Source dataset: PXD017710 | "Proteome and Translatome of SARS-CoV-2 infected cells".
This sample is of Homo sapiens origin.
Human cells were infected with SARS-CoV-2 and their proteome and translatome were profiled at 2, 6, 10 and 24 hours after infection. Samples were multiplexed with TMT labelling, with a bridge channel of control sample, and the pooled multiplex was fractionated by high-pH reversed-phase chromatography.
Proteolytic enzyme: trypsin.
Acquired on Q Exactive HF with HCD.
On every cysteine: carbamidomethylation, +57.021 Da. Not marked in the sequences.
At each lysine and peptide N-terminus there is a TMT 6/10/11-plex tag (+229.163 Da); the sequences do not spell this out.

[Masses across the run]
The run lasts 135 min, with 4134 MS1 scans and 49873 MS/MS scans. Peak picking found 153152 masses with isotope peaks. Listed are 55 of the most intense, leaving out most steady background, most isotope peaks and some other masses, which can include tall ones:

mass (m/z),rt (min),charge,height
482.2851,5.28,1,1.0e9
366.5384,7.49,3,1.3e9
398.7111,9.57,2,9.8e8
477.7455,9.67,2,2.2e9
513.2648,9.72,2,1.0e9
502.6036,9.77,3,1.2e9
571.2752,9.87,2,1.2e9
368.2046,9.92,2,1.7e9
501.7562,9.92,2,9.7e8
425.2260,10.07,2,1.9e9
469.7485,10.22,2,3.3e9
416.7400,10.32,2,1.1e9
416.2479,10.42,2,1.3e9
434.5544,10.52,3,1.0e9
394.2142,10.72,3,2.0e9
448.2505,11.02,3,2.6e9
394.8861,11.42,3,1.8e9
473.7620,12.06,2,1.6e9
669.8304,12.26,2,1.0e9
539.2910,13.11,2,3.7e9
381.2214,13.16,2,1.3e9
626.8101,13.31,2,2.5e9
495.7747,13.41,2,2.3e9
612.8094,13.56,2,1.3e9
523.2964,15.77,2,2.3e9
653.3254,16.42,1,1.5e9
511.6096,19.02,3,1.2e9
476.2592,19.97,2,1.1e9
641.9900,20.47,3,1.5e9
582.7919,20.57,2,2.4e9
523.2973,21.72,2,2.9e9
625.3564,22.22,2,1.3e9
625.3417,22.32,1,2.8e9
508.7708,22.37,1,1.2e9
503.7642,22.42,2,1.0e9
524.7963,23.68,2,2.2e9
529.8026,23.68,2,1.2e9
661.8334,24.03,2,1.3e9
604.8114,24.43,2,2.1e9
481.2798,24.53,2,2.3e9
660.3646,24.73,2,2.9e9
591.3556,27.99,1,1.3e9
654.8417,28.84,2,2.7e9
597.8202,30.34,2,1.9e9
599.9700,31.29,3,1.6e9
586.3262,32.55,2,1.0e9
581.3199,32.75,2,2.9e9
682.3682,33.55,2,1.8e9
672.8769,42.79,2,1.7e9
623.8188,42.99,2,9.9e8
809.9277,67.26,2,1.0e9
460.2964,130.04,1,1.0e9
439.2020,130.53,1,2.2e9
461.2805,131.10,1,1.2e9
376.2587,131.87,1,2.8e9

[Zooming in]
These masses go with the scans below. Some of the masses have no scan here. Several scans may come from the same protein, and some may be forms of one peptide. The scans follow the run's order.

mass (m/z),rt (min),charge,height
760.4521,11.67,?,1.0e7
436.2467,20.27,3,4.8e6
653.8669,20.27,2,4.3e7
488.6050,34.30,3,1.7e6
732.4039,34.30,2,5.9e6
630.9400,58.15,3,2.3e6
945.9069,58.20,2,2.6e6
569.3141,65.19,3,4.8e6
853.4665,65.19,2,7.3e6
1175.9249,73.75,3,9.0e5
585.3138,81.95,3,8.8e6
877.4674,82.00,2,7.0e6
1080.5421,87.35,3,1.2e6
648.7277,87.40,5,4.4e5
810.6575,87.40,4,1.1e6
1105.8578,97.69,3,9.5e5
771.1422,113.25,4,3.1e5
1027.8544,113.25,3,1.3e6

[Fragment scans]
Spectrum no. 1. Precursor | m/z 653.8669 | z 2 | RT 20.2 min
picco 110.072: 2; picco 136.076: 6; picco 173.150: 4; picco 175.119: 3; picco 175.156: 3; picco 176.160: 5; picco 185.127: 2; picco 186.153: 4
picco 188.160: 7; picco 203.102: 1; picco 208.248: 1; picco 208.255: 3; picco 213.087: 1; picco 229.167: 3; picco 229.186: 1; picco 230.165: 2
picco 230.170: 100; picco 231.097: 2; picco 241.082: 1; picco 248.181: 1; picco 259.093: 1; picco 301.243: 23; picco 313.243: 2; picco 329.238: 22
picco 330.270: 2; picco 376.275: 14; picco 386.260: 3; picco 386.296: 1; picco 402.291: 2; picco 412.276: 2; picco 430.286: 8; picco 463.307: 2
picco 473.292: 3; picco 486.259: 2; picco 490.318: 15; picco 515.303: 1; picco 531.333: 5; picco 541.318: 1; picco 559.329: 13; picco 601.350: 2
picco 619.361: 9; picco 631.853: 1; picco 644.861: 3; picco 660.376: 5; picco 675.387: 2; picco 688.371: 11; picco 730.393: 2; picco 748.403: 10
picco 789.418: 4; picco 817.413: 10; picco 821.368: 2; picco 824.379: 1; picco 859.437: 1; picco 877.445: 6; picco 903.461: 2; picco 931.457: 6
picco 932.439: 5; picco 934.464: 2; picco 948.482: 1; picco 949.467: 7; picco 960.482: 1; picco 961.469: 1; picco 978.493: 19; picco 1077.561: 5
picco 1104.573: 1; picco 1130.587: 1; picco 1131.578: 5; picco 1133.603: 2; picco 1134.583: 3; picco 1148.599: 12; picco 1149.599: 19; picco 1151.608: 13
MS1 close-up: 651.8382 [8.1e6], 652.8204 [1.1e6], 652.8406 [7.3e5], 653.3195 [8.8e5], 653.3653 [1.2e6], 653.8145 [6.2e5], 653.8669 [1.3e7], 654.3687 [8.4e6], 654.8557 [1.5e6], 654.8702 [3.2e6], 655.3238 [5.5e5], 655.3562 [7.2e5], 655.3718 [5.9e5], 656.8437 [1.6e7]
Peaks accounted for:
376.275	y1
490.318	y2
619.361	y3
748.403	y4
877.445	y5
978.493	y6
329.238	b1
430.286	b2
559.329	b3
688.371	b4
817.413	b5
931.457	b6
473.292	y2-NH3
601.350	y3-H2O
730.393	y4-H2O
859.437	y5-H2O
960.482	y6-H2O
961.469	y6-NH3
412.276	b2-H2O
541.318	b3-H2O
301.243	a1
402.291	a2
531.333	a3
660.376	a4
789.418	a5
903.461	a6
644.861	precursor-H2O^2+
203.102	int(TE-CO)
213.087	int(TE-H2O)
231.097	int(TE)
241.082	int(EE-H2O)
259.093	int(EE)
230.170	whole tag
Peptide matches:
1. VTEEENK (confident, 99%)
Protein: E3 SUMO-protein ligase RanBP2 (RANBP2, P49792) (or a close relative)

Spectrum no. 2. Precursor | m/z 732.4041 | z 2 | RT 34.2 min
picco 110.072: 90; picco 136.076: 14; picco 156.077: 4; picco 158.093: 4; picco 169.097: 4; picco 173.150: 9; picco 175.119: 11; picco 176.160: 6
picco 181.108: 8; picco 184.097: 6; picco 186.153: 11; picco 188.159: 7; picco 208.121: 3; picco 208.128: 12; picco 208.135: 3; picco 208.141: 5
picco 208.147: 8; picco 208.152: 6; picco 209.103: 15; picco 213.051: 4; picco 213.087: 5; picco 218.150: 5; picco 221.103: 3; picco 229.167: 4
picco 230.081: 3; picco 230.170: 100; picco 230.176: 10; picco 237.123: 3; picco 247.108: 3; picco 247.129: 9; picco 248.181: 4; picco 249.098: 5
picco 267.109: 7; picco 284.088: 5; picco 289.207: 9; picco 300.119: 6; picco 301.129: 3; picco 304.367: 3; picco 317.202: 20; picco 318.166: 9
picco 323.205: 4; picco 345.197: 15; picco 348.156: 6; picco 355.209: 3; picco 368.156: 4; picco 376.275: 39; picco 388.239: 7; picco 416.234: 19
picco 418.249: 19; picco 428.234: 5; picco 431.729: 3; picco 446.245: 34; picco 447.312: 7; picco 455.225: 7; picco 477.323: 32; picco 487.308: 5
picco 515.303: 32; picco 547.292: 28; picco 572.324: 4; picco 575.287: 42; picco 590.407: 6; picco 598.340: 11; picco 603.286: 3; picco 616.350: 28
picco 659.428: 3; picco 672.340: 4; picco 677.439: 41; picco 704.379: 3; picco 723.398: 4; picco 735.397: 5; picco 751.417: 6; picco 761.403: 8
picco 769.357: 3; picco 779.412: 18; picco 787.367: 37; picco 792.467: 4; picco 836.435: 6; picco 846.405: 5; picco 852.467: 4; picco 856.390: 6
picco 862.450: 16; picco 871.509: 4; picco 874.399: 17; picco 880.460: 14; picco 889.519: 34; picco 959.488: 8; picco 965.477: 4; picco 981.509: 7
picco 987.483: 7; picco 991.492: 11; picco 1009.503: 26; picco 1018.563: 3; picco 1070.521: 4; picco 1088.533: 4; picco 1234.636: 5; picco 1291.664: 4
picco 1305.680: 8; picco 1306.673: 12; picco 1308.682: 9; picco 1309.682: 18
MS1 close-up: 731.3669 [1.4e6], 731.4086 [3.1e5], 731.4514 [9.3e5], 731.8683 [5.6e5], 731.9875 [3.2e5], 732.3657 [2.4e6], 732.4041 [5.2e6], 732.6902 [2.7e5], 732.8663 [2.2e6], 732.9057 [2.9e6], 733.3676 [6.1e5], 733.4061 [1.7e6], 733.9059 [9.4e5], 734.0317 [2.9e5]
Peaks accounted for:
376.275	y1
477.323	y2
590.407	y3
677.439	y4
792.467	y5
889.519	y6
1018.563	y7
317.202	b1
446.245	b2
575.287	b3
672.340	b4
787.367	b5
874.399	b6
987.483	b7
1088.533	b8
659.428	y4-H2O
871.509	y6-H2O
428.234	b2-H2O
769.357	b5-H2O
856.390	b6-H2O
1070.521	b8-H2O
289.207	a1
418.249	a2
547.292	a3
846.405	a6
959.488	a7
723.398	precursor-H2O^2+
300.119	int(PDS)
230.170	whole tag
Peptide matches:
1. SEEPDSITK (confident, 99%)
Protein: E3 SUMO-protein ligase RanBP2 (RANBP2, P49792)

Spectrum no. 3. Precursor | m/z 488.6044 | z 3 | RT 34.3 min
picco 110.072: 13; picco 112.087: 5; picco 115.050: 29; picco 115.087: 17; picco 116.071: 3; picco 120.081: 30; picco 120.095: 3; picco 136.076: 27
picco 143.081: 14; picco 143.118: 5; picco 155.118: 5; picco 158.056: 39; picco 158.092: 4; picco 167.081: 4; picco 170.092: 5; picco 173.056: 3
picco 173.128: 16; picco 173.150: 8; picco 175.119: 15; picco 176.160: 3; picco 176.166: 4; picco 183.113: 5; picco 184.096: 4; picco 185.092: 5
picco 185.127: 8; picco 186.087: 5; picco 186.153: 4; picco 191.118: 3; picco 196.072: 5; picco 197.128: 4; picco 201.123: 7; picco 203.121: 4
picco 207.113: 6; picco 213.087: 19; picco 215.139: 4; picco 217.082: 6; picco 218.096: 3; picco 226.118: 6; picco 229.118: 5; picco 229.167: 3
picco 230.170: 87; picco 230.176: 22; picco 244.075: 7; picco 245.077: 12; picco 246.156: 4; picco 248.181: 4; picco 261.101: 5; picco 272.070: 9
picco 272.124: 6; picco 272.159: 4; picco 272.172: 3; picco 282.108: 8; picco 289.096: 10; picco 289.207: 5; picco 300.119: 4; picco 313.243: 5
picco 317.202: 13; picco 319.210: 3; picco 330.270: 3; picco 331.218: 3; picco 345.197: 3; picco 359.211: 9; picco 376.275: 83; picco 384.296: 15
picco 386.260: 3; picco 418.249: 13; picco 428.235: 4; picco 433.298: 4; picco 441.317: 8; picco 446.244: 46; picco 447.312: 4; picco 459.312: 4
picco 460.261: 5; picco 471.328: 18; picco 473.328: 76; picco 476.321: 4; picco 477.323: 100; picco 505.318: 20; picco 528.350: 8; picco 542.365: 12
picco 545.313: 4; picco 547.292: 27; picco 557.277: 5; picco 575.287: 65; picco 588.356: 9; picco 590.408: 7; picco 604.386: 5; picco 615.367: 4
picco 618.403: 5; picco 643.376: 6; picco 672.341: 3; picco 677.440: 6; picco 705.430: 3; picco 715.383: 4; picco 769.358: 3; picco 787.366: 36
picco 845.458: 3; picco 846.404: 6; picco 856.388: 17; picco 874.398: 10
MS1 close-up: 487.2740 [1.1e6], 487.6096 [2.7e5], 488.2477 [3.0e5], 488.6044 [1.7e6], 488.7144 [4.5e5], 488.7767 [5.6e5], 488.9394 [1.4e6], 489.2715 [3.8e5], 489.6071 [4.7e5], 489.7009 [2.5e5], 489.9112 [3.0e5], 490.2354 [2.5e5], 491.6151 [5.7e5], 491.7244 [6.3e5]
Same neutral mass as scan 2, in a different charge state and at about the same time. The peaks in common include that scan's b3, b4, b5, b6, y1, y2, y3 and y4.
Peaks accounted for:
376.275	y1
477.323	y2
590.408	y3
677.440	y4
317.202	b1
446.244	b2
575.287	b3
672.341	b4
787.366	b5
874.398	b6
459.312	y2-H2O
428.235	b2-H2O
557.277	b3-H2O
769.358	b5-H2O
856.388	b6-H2O
289.207	a1
418.249	a2
547.292	a3
846.404	a6
282.108	int(PDS-H2O)
300.119	int(PDS)
230.170	whole tag
Peptide matches:
1. SEEPDSITK (confident, 99%)
Protein: E3 SUMO-protein ligase RanBP2 (RANBP2, P49792)

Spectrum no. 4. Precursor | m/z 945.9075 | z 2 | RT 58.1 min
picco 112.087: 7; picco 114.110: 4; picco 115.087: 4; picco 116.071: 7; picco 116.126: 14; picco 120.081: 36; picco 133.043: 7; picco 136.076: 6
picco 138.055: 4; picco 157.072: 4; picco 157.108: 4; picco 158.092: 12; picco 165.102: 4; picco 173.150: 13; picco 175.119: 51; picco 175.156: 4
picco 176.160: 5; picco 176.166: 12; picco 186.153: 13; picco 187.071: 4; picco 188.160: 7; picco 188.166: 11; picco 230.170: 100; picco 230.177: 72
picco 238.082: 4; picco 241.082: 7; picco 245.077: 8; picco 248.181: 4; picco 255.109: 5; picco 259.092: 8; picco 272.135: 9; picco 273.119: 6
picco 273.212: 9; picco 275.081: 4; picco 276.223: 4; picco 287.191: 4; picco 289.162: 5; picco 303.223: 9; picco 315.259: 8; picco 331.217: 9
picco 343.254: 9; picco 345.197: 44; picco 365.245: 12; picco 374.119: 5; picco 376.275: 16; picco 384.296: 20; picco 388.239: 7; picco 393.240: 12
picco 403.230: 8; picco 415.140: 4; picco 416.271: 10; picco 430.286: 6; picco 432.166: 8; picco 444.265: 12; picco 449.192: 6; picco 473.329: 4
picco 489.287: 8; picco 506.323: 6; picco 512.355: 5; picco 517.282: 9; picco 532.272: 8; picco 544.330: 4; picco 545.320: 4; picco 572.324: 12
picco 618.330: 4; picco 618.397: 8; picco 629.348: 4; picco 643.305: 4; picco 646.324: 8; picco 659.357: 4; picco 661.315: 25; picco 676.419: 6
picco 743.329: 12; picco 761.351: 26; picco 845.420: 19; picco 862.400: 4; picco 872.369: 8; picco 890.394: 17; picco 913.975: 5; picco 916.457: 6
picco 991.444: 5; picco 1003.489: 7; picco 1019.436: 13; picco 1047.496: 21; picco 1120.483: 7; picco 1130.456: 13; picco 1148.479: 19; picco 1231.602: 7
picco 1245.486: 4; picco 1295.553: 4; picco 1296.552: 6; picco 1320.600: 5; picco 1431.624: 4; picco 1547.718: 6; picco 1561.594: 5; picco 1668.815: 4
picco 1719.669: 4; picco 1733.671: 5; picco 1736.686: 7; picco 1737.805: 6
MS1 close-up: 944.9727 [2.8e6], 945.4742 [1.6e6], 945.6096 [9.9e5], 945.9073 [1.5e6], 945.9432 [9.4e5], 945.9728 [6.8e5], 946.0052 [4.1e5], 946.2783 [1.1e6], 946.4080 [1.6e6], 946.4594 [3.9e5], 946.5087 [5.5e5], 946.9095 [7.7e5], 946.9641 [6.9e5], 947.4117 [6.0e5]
Peaks accounted for:
175.119	y1
289.162	y2
449.192	y3
743.329	y5
872.369	y6
1130.456	y8
1245.486	y9
331.217	b1
388.239	b2
517.282	b3
646.324	b4
761.351	b5
890.394	b6
1019.436	b7
1148.479	b8
1295.553	b9
157.108	y1-H2O
158.092	y1-NH3
272.135	y2-NH3
432.166	y3-NH3
303.223	a1
489.287	a3
618.330	a4
862.400	a6
991.444	a7
1120.483	a8
374.119	int(EED)
112.087	R-NH3 immonium
120.081	F immonium
133.043	C(cam) immonium
230.170	whole tag
1296.552	b9 13C
Peptide matches:
1. TGEEDEEEFFCNR (confident, 99%)
Protein: E3 SUMO-protein ligase RanBP2 (RANBP2, P49792)

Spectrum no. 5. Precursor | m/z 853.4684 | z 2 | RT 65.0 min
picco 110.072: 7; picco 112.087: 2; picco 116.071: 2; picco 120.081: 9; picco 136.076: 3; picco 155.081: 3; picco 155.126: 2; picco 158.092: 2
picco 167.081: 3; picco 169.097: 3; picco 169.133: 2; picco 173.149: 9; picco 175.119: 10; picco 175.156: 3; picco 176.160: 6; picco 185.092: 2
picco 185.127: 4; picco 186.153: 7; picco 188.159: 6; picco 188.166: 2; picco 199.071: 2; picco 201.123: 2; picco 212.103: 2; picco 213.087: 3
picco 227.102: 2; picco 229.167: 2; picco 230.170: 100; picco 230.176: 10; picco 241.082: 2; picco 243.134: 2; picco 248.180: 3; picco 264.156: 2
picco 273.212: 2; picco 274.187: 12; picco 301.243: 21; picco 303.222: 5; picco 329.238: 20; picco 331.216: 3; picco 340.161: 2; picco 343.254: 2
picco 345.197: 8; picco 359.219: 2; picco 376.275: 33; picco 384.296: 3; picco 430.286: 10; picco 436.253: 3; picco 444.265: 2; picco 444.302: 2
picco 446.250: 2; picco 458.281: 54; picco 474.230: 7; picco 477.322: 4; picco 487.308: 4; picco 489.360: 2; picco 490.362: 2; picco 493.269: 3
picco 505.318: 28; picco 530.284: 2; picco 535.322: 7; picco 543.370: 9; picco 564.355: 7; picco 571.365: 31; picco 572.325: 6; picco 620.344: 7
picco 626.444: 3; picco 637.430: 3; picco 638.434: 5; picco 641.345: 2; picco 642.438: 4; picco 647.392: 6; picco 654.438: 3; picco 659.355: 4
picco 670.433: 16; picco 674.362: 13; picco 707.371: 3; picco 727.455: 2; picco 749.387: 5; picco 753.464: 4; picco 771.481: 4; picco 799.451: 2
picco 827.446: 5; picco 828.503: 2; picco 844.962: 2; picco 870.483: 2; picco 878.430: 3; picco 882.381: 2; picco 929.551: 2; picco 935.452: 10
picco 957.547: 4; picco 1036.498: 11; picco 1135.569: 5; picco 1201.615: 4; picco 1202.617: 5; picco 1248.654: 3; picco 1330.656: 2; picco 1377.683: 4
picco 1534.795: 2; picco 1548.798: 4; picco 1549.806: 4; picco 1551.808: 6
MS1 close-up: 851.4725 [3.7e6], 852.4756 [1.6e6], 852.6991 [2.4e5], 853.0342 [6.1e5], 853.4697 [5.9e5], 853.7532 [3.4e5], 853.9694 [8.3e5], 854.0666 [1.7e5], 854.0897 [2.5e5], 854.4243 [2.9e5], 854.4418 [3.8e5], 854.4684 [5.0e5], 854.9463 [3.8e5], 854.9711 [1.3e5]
Peaks accounted for:
376.275	y1
505.318	y2
620.344	y3
749.387	y4
878.430	y5
935.452	y6
1036.498	y7
1135.569	y8
1248.654	y9
1377.683	y10
329.238	b1
458.281	b2
571.365	b3
670.433	b4
771.481	b5
828.503	b6
957.547	b7
1201.615	b9
1330.656	b10
487.308	y2-H2O
753.464	b5-H2O
301.243	a1
430.286	a2
543.370	a3
642.438	a4
929.551	a7
201.123	int(VT)
243.134	int(EL)
230.170	whole tag
1202.617	b9 13C
Peptide matches:
1. VELVTGEEDEK (confident, 99%)
Protein: E3 SUMO-protein ligase RanBP2 (RANBP2, P49792)

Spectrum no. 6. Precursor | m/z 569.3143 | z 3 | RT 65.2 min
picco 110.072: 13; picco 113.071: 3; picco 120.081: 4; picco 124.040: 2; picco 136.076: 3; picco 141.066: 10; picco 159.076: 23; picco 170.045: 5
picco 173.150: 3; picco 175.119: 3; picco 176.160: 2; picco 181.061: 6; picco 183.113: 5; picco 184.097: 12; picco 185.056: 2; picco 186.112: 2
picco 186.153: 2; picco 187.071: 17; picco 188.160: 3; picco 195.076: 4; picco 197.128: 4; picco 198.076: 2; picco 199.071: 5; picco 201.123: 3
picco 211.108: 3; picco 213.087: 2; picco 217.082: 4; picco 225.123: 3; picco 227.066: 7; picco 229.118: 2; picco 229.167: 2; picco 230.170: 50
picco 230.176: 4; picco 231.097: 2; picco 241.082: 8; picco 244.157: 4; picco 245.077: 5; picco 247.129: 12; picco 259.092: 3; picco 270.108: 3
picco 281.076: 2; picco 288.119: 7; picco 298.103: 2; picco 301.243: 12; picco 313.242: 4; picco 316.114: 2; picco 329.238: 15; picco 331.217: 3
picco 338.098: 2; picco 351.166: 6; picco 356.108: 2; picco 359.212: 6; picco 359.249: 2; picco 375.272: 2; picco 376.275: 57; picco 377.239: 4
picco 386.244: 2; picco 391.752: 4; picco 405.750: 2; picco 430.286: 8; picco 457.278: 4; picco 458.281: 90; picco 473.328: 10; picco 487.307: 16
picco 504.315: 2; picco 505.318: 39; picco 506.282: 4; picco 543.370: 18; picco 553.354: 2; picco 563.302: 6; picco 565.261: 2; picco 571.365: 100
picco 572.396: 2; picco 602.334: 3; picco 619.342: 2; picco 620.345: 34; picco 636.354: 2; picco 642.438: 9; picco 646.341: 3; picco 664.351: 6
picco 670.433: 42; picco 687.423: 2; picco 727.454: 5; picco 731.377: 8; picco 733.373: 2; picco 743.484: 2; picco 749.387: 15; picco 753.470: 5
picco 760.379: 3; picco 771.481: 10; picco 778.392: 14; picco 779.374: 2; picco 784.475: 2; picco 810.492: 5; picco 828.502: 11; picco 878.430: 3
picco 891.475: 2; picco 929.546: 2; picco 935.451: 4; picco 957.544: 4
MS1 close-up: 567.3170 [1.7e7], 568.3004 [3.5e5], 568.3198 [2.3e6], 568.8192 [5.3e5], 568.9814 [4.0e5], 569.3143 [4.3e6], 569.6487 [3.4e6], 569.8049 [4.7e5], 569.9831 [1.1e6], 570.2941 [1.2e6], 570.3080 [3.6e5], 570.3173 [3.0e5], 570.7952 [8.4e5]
The same neutral mass as scan 5, at another charge and at about the same time. Shared peaks include scan 5's b6, b7, y1, y2, y3, y4, y5 and y6.
Peaks accounted for:
376.275	y1
505.318	y2
620.345	y3
749.387	y4
878.430	y5
935.451	y6
329.238	b1
458.281	b2
571.365	b3
670.433	b4
771.481	b5
828.502	b6
957.544	b7
359.249	y1-NH3
487.307	y2-H2O
244.157	y2-H2O^2+
602.334	y3-H2O
731.377	y4-H2O
553.354	b3-H2O
753.470	b5-H2O
810.492	b6-H2O
301.243	a1
430.286	a2
543.370	a3
642.438	a4
743.484	a5
929.546	a7
141.066	int(TG-H2O)
159.076	int(TG)
183.113	int(VT-H2O)
187.071	int(GE)
201.123	int(VT)
217.082	int(ED-CO)
227.066	int(ED-H2O)
231.097	int(EE-CO)
241.082	int(EE-H2O)
245.077	int(ED)
259.092	int(EE)
270.108	int(TGE-H2O)
288.119	int(TGE)
298.103	int(GEE-H2O)
316.114	int(GEE)
230.170	whole tag
Peptide matches:
1. VELVTGEEDEK (confident, 99%)
Protein: E3 SUMO-protein ligase RanBP2 (RANBP2, P49792)

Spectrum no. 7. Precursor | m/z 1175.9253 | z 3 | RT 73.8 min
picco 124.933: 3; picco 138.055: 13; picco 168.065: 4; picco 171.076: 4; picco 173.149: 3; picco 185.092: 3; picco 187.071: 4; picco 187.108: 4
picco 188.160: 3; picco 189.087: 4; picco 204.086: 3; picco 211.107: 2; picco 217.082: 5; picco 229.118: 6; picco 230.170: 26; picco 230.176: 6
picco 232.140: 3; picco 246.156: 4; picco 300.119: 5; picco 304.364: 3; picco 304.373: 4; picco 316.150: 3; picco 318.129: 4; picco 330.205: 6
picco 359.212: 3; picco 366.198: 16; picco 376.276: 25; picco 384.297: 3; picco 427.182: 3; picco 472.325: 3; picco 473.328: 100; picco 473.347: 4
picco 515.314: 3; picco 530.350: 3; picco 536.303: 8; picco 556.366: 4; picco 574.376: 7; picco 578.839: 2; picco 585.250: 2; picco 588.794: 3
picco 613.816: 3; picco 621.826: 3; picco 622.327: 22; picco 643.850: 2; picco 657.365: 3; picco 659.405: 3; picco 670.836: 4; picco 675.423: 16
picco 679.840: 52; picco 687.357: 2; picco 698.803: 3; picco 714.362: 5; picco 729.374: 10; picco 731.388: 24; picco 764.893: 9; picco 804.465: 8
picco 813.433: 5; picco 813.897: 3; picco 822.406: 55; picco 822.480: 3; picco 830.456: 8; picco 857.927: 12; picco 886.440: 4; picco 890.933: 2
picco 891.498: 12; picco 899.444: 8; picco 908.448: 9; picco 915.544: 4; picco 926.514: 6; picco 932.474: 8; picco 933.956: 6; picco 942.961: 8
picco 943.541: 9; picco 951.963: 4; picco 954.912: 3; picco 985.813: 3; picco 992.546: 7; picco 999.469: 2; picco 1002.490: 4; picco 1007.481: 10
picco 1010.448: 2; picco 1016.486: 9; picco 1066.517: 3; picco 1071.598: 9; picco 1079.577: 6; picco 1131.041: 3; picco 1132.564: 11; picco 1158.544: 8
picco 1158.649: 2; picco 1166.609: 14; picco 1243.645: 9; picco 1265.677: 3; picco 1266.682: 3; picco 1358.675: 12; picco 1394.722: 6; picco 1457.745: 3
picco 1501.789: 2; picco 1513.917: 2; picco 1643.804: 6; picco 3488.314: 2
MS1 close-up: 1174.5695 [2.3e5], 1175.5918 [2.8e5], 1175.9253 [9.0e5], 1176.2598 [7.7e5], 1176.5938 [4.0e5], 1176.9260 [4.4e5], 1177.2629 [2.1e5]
Peaks accounted for:
376.276	y1
473.328	y2
574.376	y3
675.423	y4
804.465	y5
891.498	y6
992.546	y7
1079.577	y8
1166.609	y9
1265.677	y10
1394.722	y11
359.212	b1
515.314	b2
731.388	b4
366.198	b4^2+
830.456	b5
943.541	b6
1071.598	b7
536.303	b7^2+
1243.645	b9
622.327	b9^2+
1358.675	b10
679.840	b10^2+
1457.745	b11
729.374	b11^2+
764.893	b12^2+
1643.804	b13
822.406	b13^2+
857.927	b14^2+
908.448	b15^2+
951.963	b16^2+
1016.486	b17^2+
556.366	y3-H2O
932.474	y16-H2O^2+
714.362	b4-NH3
813.433	b5-NH3
926.514	b6-NH3
613.816	b9-NH3^2+
670.836	b10-H2O^2+
813.897	b13-NH3^2+
899.444	b15-H2O^2+
942.961	b16-H2O^2+
1007.481	b17-H2O^2+
915.544	a6
171.076	int(TS-H2O)
187.071	int(AD)
187.108	int(VS)
189.087	int(TS)
211.107	int(EV-H2O)
217.082	int(TD)
229.118	int(EV)
300.119	int(TSE-H2O)
316.150	int(TDV)
318.129	int(TSE)
230.170	whole tag
1266.682	y10 13C
Peptide matches:
1. ERTDVIQGDDVADATSEVEVSSTSETTPK with an M+1 precursor (confident, 99%)
Protein: E3 SUMO-protein ligase RanBP2 (RANBP2, P49792)

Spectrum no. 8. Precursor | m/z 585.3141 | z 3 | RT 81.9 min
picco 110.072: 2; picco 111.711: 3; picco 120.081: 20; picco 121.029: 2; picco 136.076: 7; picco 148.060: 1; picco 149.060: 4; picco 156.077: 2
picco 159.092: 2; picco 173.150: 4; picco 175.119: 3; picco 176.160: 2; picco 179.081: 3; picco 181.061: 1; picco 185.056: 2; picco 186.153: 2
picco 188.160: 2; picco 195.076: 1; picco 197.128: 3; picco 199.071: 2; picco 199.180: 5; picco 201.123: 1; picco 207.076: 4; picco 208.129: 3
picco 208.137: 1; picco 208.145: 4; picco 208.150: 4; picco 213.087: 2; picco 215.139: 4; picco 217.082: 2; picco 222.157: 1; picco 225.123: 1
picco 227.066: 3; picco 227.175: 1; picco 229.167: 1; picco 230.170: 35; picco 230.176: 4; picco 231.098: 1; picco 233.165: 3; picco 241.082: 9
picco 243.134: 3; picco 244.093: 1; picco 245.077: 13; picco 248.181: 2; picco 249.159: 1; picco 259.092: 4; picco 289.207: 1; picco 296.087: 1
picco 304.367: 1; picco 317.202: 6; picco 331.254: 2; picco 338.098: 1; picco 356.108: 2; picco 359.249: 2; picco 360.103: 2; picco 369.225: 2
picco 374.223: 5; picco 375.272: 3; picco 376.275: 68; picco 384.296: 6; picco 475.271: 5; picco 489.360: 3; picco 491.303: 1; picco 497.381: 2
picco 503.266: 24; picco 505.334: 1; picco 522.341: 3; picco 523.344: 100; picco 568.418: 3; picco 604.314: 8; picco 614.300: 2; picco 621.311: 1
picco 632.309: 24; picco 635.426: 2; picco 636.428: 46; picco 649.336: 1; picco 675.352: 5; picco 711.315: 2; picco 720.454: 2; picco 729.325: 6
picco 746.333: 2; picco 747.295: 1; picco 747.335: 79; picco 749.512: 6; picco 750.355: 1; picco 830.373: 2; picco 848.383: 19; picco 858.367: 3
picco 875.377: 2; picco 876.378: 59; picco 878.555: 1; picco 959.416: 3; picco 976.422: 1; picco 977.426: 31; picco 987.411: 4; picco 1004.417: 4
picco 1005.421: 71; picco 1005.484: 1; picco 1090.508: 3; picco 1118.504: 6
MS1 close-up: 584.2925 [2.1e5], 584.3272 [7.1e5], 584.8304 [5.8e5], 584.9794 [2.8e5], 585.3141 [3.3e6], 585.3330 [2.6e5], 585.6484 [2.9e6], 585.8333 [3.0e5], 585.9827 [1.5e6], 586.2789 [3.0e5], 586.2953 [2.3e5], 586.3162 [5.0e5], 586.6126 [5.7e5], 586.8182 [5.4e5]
Peaks accounted for:
376.275	y1
523.344	y2
636.428	y3
749.512	y4
878.555	y5
317.202	b1
374.223	b2
503.266	b3
632.309	b4
747.335	b5
876.378	b6
1005.421	b7
1118.504	b8
359.249	y1-NH3
505.334	y2-H2O
614.300	b4-H2O
729.325	b5-H2O
858.367	b6-H2O
987.411	b7-H2O
289.207	a1
475.271	a3
604.314	a4
848.383	a6
977.426	a7
1090.508	a8
199.180	int(IL-CO)
215.139	int(EI-CO)
217.082	int(ED-CO)
225.123	int(EI-H2O)
227.066	int(ED-H2O)
227.175	int(IL)
231.098	int(EE-CO)
241.082	int(EE-H2O)
243.134	int(EI)
245.077	int(ED)
259.092	int(EE)
120.081	F immonium
230.170	whole tag
Peptide matches:
1. SGEEDEEILFK (confident, 99%)
Protein: E3 SUMO-protein ligase RanBP2 (RANBP2, P49792)

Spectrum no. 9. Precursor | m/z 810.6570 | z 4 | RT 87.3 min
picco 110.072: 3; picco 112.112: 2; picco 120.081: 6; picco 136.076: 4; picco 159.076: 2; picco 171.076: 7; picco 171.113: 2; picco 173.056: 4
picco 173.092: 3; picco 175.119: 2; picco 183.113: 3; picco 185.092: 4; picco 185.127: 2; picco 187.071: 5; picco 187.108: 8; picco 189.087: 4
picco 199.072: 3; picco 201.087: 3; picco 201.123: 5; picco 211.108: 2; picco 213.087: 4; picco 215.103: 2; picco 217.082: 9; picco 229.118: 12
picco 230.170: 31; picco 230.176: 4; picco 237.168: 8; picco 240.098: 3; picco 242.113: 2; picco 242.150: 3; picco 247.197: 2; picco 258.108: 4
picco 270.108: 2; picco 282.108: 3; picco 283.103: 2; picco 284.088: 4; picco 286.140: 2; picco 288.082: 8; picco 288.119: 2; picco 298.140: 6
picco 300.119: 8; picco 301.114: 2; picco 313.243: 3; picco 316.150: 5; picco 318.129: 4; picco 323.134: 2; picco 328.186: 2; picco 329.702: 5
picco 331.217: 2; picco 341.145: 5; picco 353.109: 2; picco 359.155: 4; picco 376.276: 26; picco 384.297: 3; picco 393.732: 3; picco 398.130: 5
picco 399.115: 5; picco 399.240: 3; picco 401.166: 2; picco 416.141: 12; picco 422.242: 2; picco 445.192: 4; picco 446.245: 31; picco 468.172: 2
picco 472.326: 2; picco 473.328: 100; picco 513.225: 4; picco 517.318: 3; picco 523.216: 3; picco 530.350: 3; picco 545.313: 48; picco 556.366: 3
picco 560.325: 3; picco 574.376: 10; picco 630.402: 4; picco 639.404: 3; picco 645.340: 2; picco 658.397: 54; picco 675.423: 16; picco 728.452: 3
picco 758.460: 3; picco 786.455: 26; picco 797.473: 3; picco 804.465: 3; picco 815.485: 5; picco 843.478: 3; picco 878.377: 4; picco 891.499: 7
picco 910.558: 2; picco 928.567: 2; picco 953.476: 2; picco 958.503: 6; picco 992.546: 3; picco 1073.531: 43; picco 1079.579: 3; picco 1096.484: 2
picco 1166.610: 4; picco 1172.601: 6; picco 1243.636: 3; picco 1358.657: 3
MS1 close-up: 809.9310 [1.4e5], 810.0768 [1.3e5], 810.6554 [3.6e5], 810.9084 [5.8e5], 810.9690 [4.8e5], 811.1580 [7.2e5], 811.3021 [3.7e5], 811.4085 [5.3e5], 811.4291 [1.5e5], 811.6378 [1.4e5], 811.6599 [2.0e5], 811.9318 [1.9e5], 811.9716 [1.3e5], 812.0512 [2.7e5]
Peaks accounted for:
376.276	y1
473.328	y2
237.168	y2^2+
574.376	y3
675.423	y4
804.465	y5
891.499	y6
992.546	y7
1079.579	y8
1166.610	y9
331.217	b1
446.245	b2
545.313	b3
658.397	b4
786.455	b5
843.478	b6
958.503	b7
1073.531	b8
1172.601	b9
1243.636	b10
1358.657	b11
556.366	y3-H2O
329.702	y4-NH3^2+
393.732	y5-H2O^2+
517.318	a3
630.402	a4
758.460	a5
815.485	a6
159.076	int(AD-CO)
171.076	int(TS-H2O)
171.113	int(VA)
173.056	int(GD)
173.092	int(AT)
187.071	int(AD)
187.108	int(VS)
189.087	int(TS)
199.072	int(SE-H2O)
201.123	int(EV-CO)
211.108	int(EV-H2O)
215.103	int(DV)
217.082	int(SE)
229.118	int(EV)
242.150	int(IQ)
258.108	int(ADA)
270.108	int(DAT-H2O)
286.140	int(DVA)
288.082	int(GDD)
288.119	int(DAT)
298.140	int(SEV-H2O)
300.119	int(TSE-H2O)
301.114	int(QGD)
316.150	int(SEV)
318.129	int(TSE)
328.186	int(DVI)
359.155	int(ADAT)
401.166	int(DDVA)
416.141	int(QGDD)
445.192	int(SEVE)
230.170	whole tag
Peptide matches:
1. TDVIQGDDVADATSEVEVSSTSETTPK (confident, 99%)
Protein: E3 SUMO-protein ligase RanBP2 (RANBP2, P49792)

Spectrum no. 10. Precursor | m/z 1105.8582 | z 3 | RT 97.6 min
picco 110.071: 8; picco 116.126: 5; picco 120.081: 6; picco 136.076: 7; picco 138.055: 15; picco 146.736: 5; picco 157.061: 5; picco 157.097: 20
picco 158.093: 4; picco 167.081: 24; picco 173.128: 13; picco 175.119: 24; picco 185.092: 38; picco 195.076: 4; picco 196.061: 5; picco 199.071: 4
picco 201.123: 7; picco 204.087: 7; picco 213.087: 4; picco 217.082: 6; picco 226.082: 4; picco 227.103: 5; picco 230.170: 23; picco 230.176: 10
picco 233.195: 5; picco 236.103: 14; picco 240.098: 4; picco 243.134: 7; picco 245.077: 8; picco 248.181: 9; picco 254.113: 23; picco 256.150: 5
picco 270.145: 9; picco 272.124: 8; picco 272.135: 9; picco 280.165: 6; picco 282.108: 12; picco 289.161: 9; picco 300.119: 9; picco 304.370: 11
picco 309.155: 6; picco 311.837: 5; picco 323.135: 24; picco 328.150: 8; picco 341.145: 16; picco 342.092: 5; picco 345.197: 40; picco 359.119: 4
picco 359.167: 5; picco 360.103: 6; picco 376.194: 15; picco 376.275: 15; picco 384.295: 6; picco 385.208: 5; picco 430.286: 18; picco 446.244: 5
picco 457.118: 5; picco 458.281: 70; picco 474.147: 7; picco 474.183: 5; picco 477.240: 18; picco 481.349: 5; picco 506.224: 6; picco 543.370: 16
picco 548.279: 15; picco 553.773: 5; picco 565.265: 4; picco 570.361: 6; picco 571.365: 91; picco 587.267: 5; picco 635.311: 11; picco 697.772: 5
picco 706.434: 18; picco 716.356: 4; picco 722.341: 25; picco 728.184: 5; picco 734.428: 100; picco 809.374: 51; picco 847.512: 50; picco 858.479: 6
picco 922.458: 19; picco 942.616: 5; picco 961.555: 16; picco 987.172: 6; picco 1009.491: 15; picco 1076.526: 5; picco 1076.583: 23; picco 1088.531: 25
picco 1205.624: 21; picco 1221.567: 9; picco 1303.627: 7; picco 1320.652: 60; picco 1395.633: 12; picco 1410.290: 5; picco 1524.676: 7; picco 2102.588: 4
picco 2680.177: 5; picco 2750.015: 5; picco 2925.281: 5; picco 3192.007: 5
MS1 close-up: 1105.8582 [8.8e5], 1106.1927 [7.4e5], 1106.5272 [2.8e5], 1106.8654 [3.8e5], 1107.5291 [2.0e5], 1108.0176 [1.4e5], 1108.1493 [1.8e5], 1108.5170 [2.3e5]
Peaks accounted for:
175.119	y1
289.161	y2
376.194	y3
477.240	y4
548.279	y5
635.311	y6
722.341	y7
809.374	y8
922.458	y9
1009.491	y10
553.773	y11^2+
1221.567	y12
1395.633	y14
1524.676	y15
345.197	b1
458.281	b2
571.365	b3
734.428	b4
847.512	b5
961.555	b6
1076.583	b7
1205.624	b8
1320.652	b9
158.093	y1-NH3
272.135	y2-NH3
359.167	y3-NH3
309.155	y6-H2O^2+
1088.531	y11-H2O
1303.627	b9-NH3
430.286	a2
543.370	a3
706.434	a4
157.097	int(PS-CO)
167.081	int(PS-H2O)
173.128	int(SI-CO)
185.092	int(PS)
199.071	int(ES-H2O)
201.123	int(SI)
213.087	int(DP)
217.082	int(ES)
243.134	int(IE)
245.077	int(DE)
254.113	int(PSS-H2O)
272.124	int(PSS)
282.108	int(DPS-H2O)
300.119	int(DPS)
342.092	int(DED-H2O)
359.119	int(NDE)
360.103	int(DED)
385.208	int(PSLS)
474.147	int(NDED)
506.224	int(YIND)
136.076	Y immonium
230.170	whole tag
Peptide matches:
1. DLIYINDEDPSSSIESSDPSLSSSATSNR (confident, 99%)
Protein: ETS-related transcription factor Elf-1 (ELF1, P32519)

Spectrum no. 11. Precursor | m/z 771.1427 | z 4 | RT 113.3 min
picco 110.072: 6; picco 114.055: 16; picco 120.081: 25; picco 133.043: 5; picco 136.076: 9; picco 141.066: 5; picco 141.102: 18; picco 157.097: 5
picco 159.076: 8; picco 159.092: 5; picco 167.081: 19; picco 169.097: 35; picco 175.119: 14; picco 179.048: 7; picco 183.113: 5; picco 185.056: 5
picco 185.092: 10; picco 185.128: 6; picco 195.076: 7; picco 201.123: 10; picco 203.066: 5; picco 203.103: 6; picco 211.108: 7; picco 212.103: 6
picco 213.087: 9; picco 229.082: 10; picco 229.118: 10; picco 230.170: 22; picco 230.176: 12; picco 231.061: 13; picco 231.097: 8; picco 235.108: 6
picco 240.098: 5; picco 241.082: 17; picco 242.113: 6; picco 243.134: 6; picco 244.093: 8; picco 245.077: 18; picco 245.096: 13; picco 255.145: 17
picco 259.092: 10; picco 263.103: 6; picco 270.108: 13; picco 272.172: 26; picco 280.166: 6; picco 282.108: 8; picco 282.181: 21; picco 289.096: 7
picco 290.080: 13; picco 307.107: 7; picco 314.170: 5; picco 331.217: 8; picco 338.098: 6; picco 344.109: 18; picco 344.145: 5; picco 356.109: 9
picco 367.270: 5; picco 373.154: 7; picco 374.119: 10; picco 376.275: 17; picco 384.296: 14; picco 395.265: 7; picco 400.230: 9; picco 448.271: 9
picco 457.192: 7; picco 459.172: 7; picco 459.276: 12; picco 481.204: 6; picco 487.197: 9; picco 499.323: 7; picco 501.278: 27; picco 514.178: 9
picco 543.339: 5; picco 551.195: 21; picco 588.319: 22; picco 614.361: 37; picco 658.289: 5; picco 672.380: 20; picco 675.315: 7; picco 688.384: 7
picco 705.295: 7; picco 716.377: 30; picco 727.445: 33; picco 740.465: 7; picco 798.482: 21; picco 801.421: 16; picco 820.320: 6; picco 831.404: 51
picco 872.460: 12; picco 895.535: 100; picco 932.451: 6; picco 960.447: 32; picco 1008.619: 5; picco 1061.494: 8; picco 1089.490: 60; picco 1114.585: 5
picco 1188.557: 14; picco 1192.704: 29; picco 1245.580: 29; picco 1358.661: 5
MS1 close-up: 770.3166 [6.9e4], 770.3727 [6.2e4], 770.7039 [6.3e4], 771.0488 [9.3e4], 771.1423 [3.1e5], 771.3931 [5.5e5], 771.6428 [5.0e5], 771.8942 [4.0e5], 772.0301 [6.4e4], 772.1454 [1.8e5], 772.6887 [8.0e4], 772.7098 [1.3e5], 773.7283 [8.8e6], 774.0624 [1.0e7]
Peaks accounted for:
175.119	y1
272.172	y2
400.230	y3
501.278	y4
614.361	y5
727.445	y6
798.482	y7
895.535	y8
448.271	y8^2+
1008.619	y9
1192.704	y11
331.217	b1
459.276	b2
588.319	b3
716.377	b4
831.404	b5
960.447	b6
1089.490	b7
1188.557	b8
1245.580	b9
1358.661	b10
255.145	y2-NH3
688.384	a4
932.451	a6
1061.494	a7
141.066	int(GT-H2O)
141.102	int(PA-CO)
157.097	int(VG)
159.076	int(GT)
167.081	int(PS-H2O)
169.097	int(PA)
183.113	int(SL-H2O)
185.092	int(PS)
185.128	int(AL)
201.123	int(SL)
203.103	int(TE-CO)
211.108	int(EV-H2O)
213.087	int(DP)
229.118	int(EV)
231.097	int(TE)
241.082	int(EE-H2O)
244.093	int(QD)
245.077	int(DE)
259.092	int(EE)
282.181	int(LPA)
356.109	int(DEE-H2O)
374.119	int(DEE)
395.265	int(LPAL)
230.170	whole tag
Peptide matches:
1. TQEQDEEVGLGTEEDPSLPALLTQPR (confident, 99%)
Protein: DNA-directed RNA polymerase I subunit RPA1 (POLR1A, O95602)

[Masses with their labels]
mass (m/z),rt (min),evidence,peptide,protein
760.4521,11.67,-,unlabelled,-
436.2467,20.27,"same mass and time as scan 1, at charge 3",VTEEENK,RANBP2 (or a close relative)
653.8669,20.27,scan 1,VTEEENK,RANBP2 (or a close relative)
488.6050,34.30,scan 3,SEEPDSITK,RANBP2
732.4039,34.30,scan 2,SEEPDSITK,RANBP2
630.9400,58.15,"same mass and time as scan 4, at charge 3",TGEEDEEEFFCNR,RANBP2
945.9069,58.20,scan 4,TGEEDEEEFFCNR,RANBP2
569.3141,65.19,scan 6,VELVTGEEDEK,RANBP2
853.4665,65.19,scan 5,VELVTGEEDEK,RANBP2
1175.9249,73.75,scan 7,ERTDVIQGDDVADATSEVEVSSTSETTPK with an M+1 precursor,RANBP2
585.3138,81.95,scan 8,SGEEDEEILFK,RANBP2
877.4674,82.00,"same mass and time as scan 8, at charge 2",SGEEDEEILFK,RANBP2
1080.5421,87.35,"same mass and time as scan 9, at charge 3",TDVIQGDDVADATSEVEVSSTSETTPK,RANBP2
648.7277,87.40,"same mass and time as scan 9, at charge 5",TDVIQGDDVADATSEVEVSSTSETTPK,RANBP2
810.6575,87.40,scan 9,TDVIQGDDVADATSEVEVSSTSETTPK,RANBP2
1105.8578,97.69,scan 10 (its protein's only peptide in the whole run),DLIYINDEDPSSSIESSDPSLSSSATSNR,ELF1 (rests on one peptide)
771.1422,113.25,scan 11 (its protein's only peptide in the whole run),TQEQDEEVGLGTEEDPSLPALLTQPR,POLR1A (rests on one peptide)
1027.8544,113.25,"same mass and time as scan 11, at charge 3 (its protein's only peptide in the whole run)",TQEQDEEVGLGTEEDPSLPALLTQPR,POLR1A (rests on one peptide)

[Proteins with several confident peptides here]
- Scans 1, 2, 3, 4, 5, 6, 7, 8 and 9: 7 peptides of E3 SUMO-protein ligase RanBP2 (RANBP2, P49792). These scans cover residues 1186-1198, 2023-2033, 2191-2197, 2478-2506, 2793-2801 and 2925-2935 of its 3224 residues. 1 of the peptides could also come from a close relative.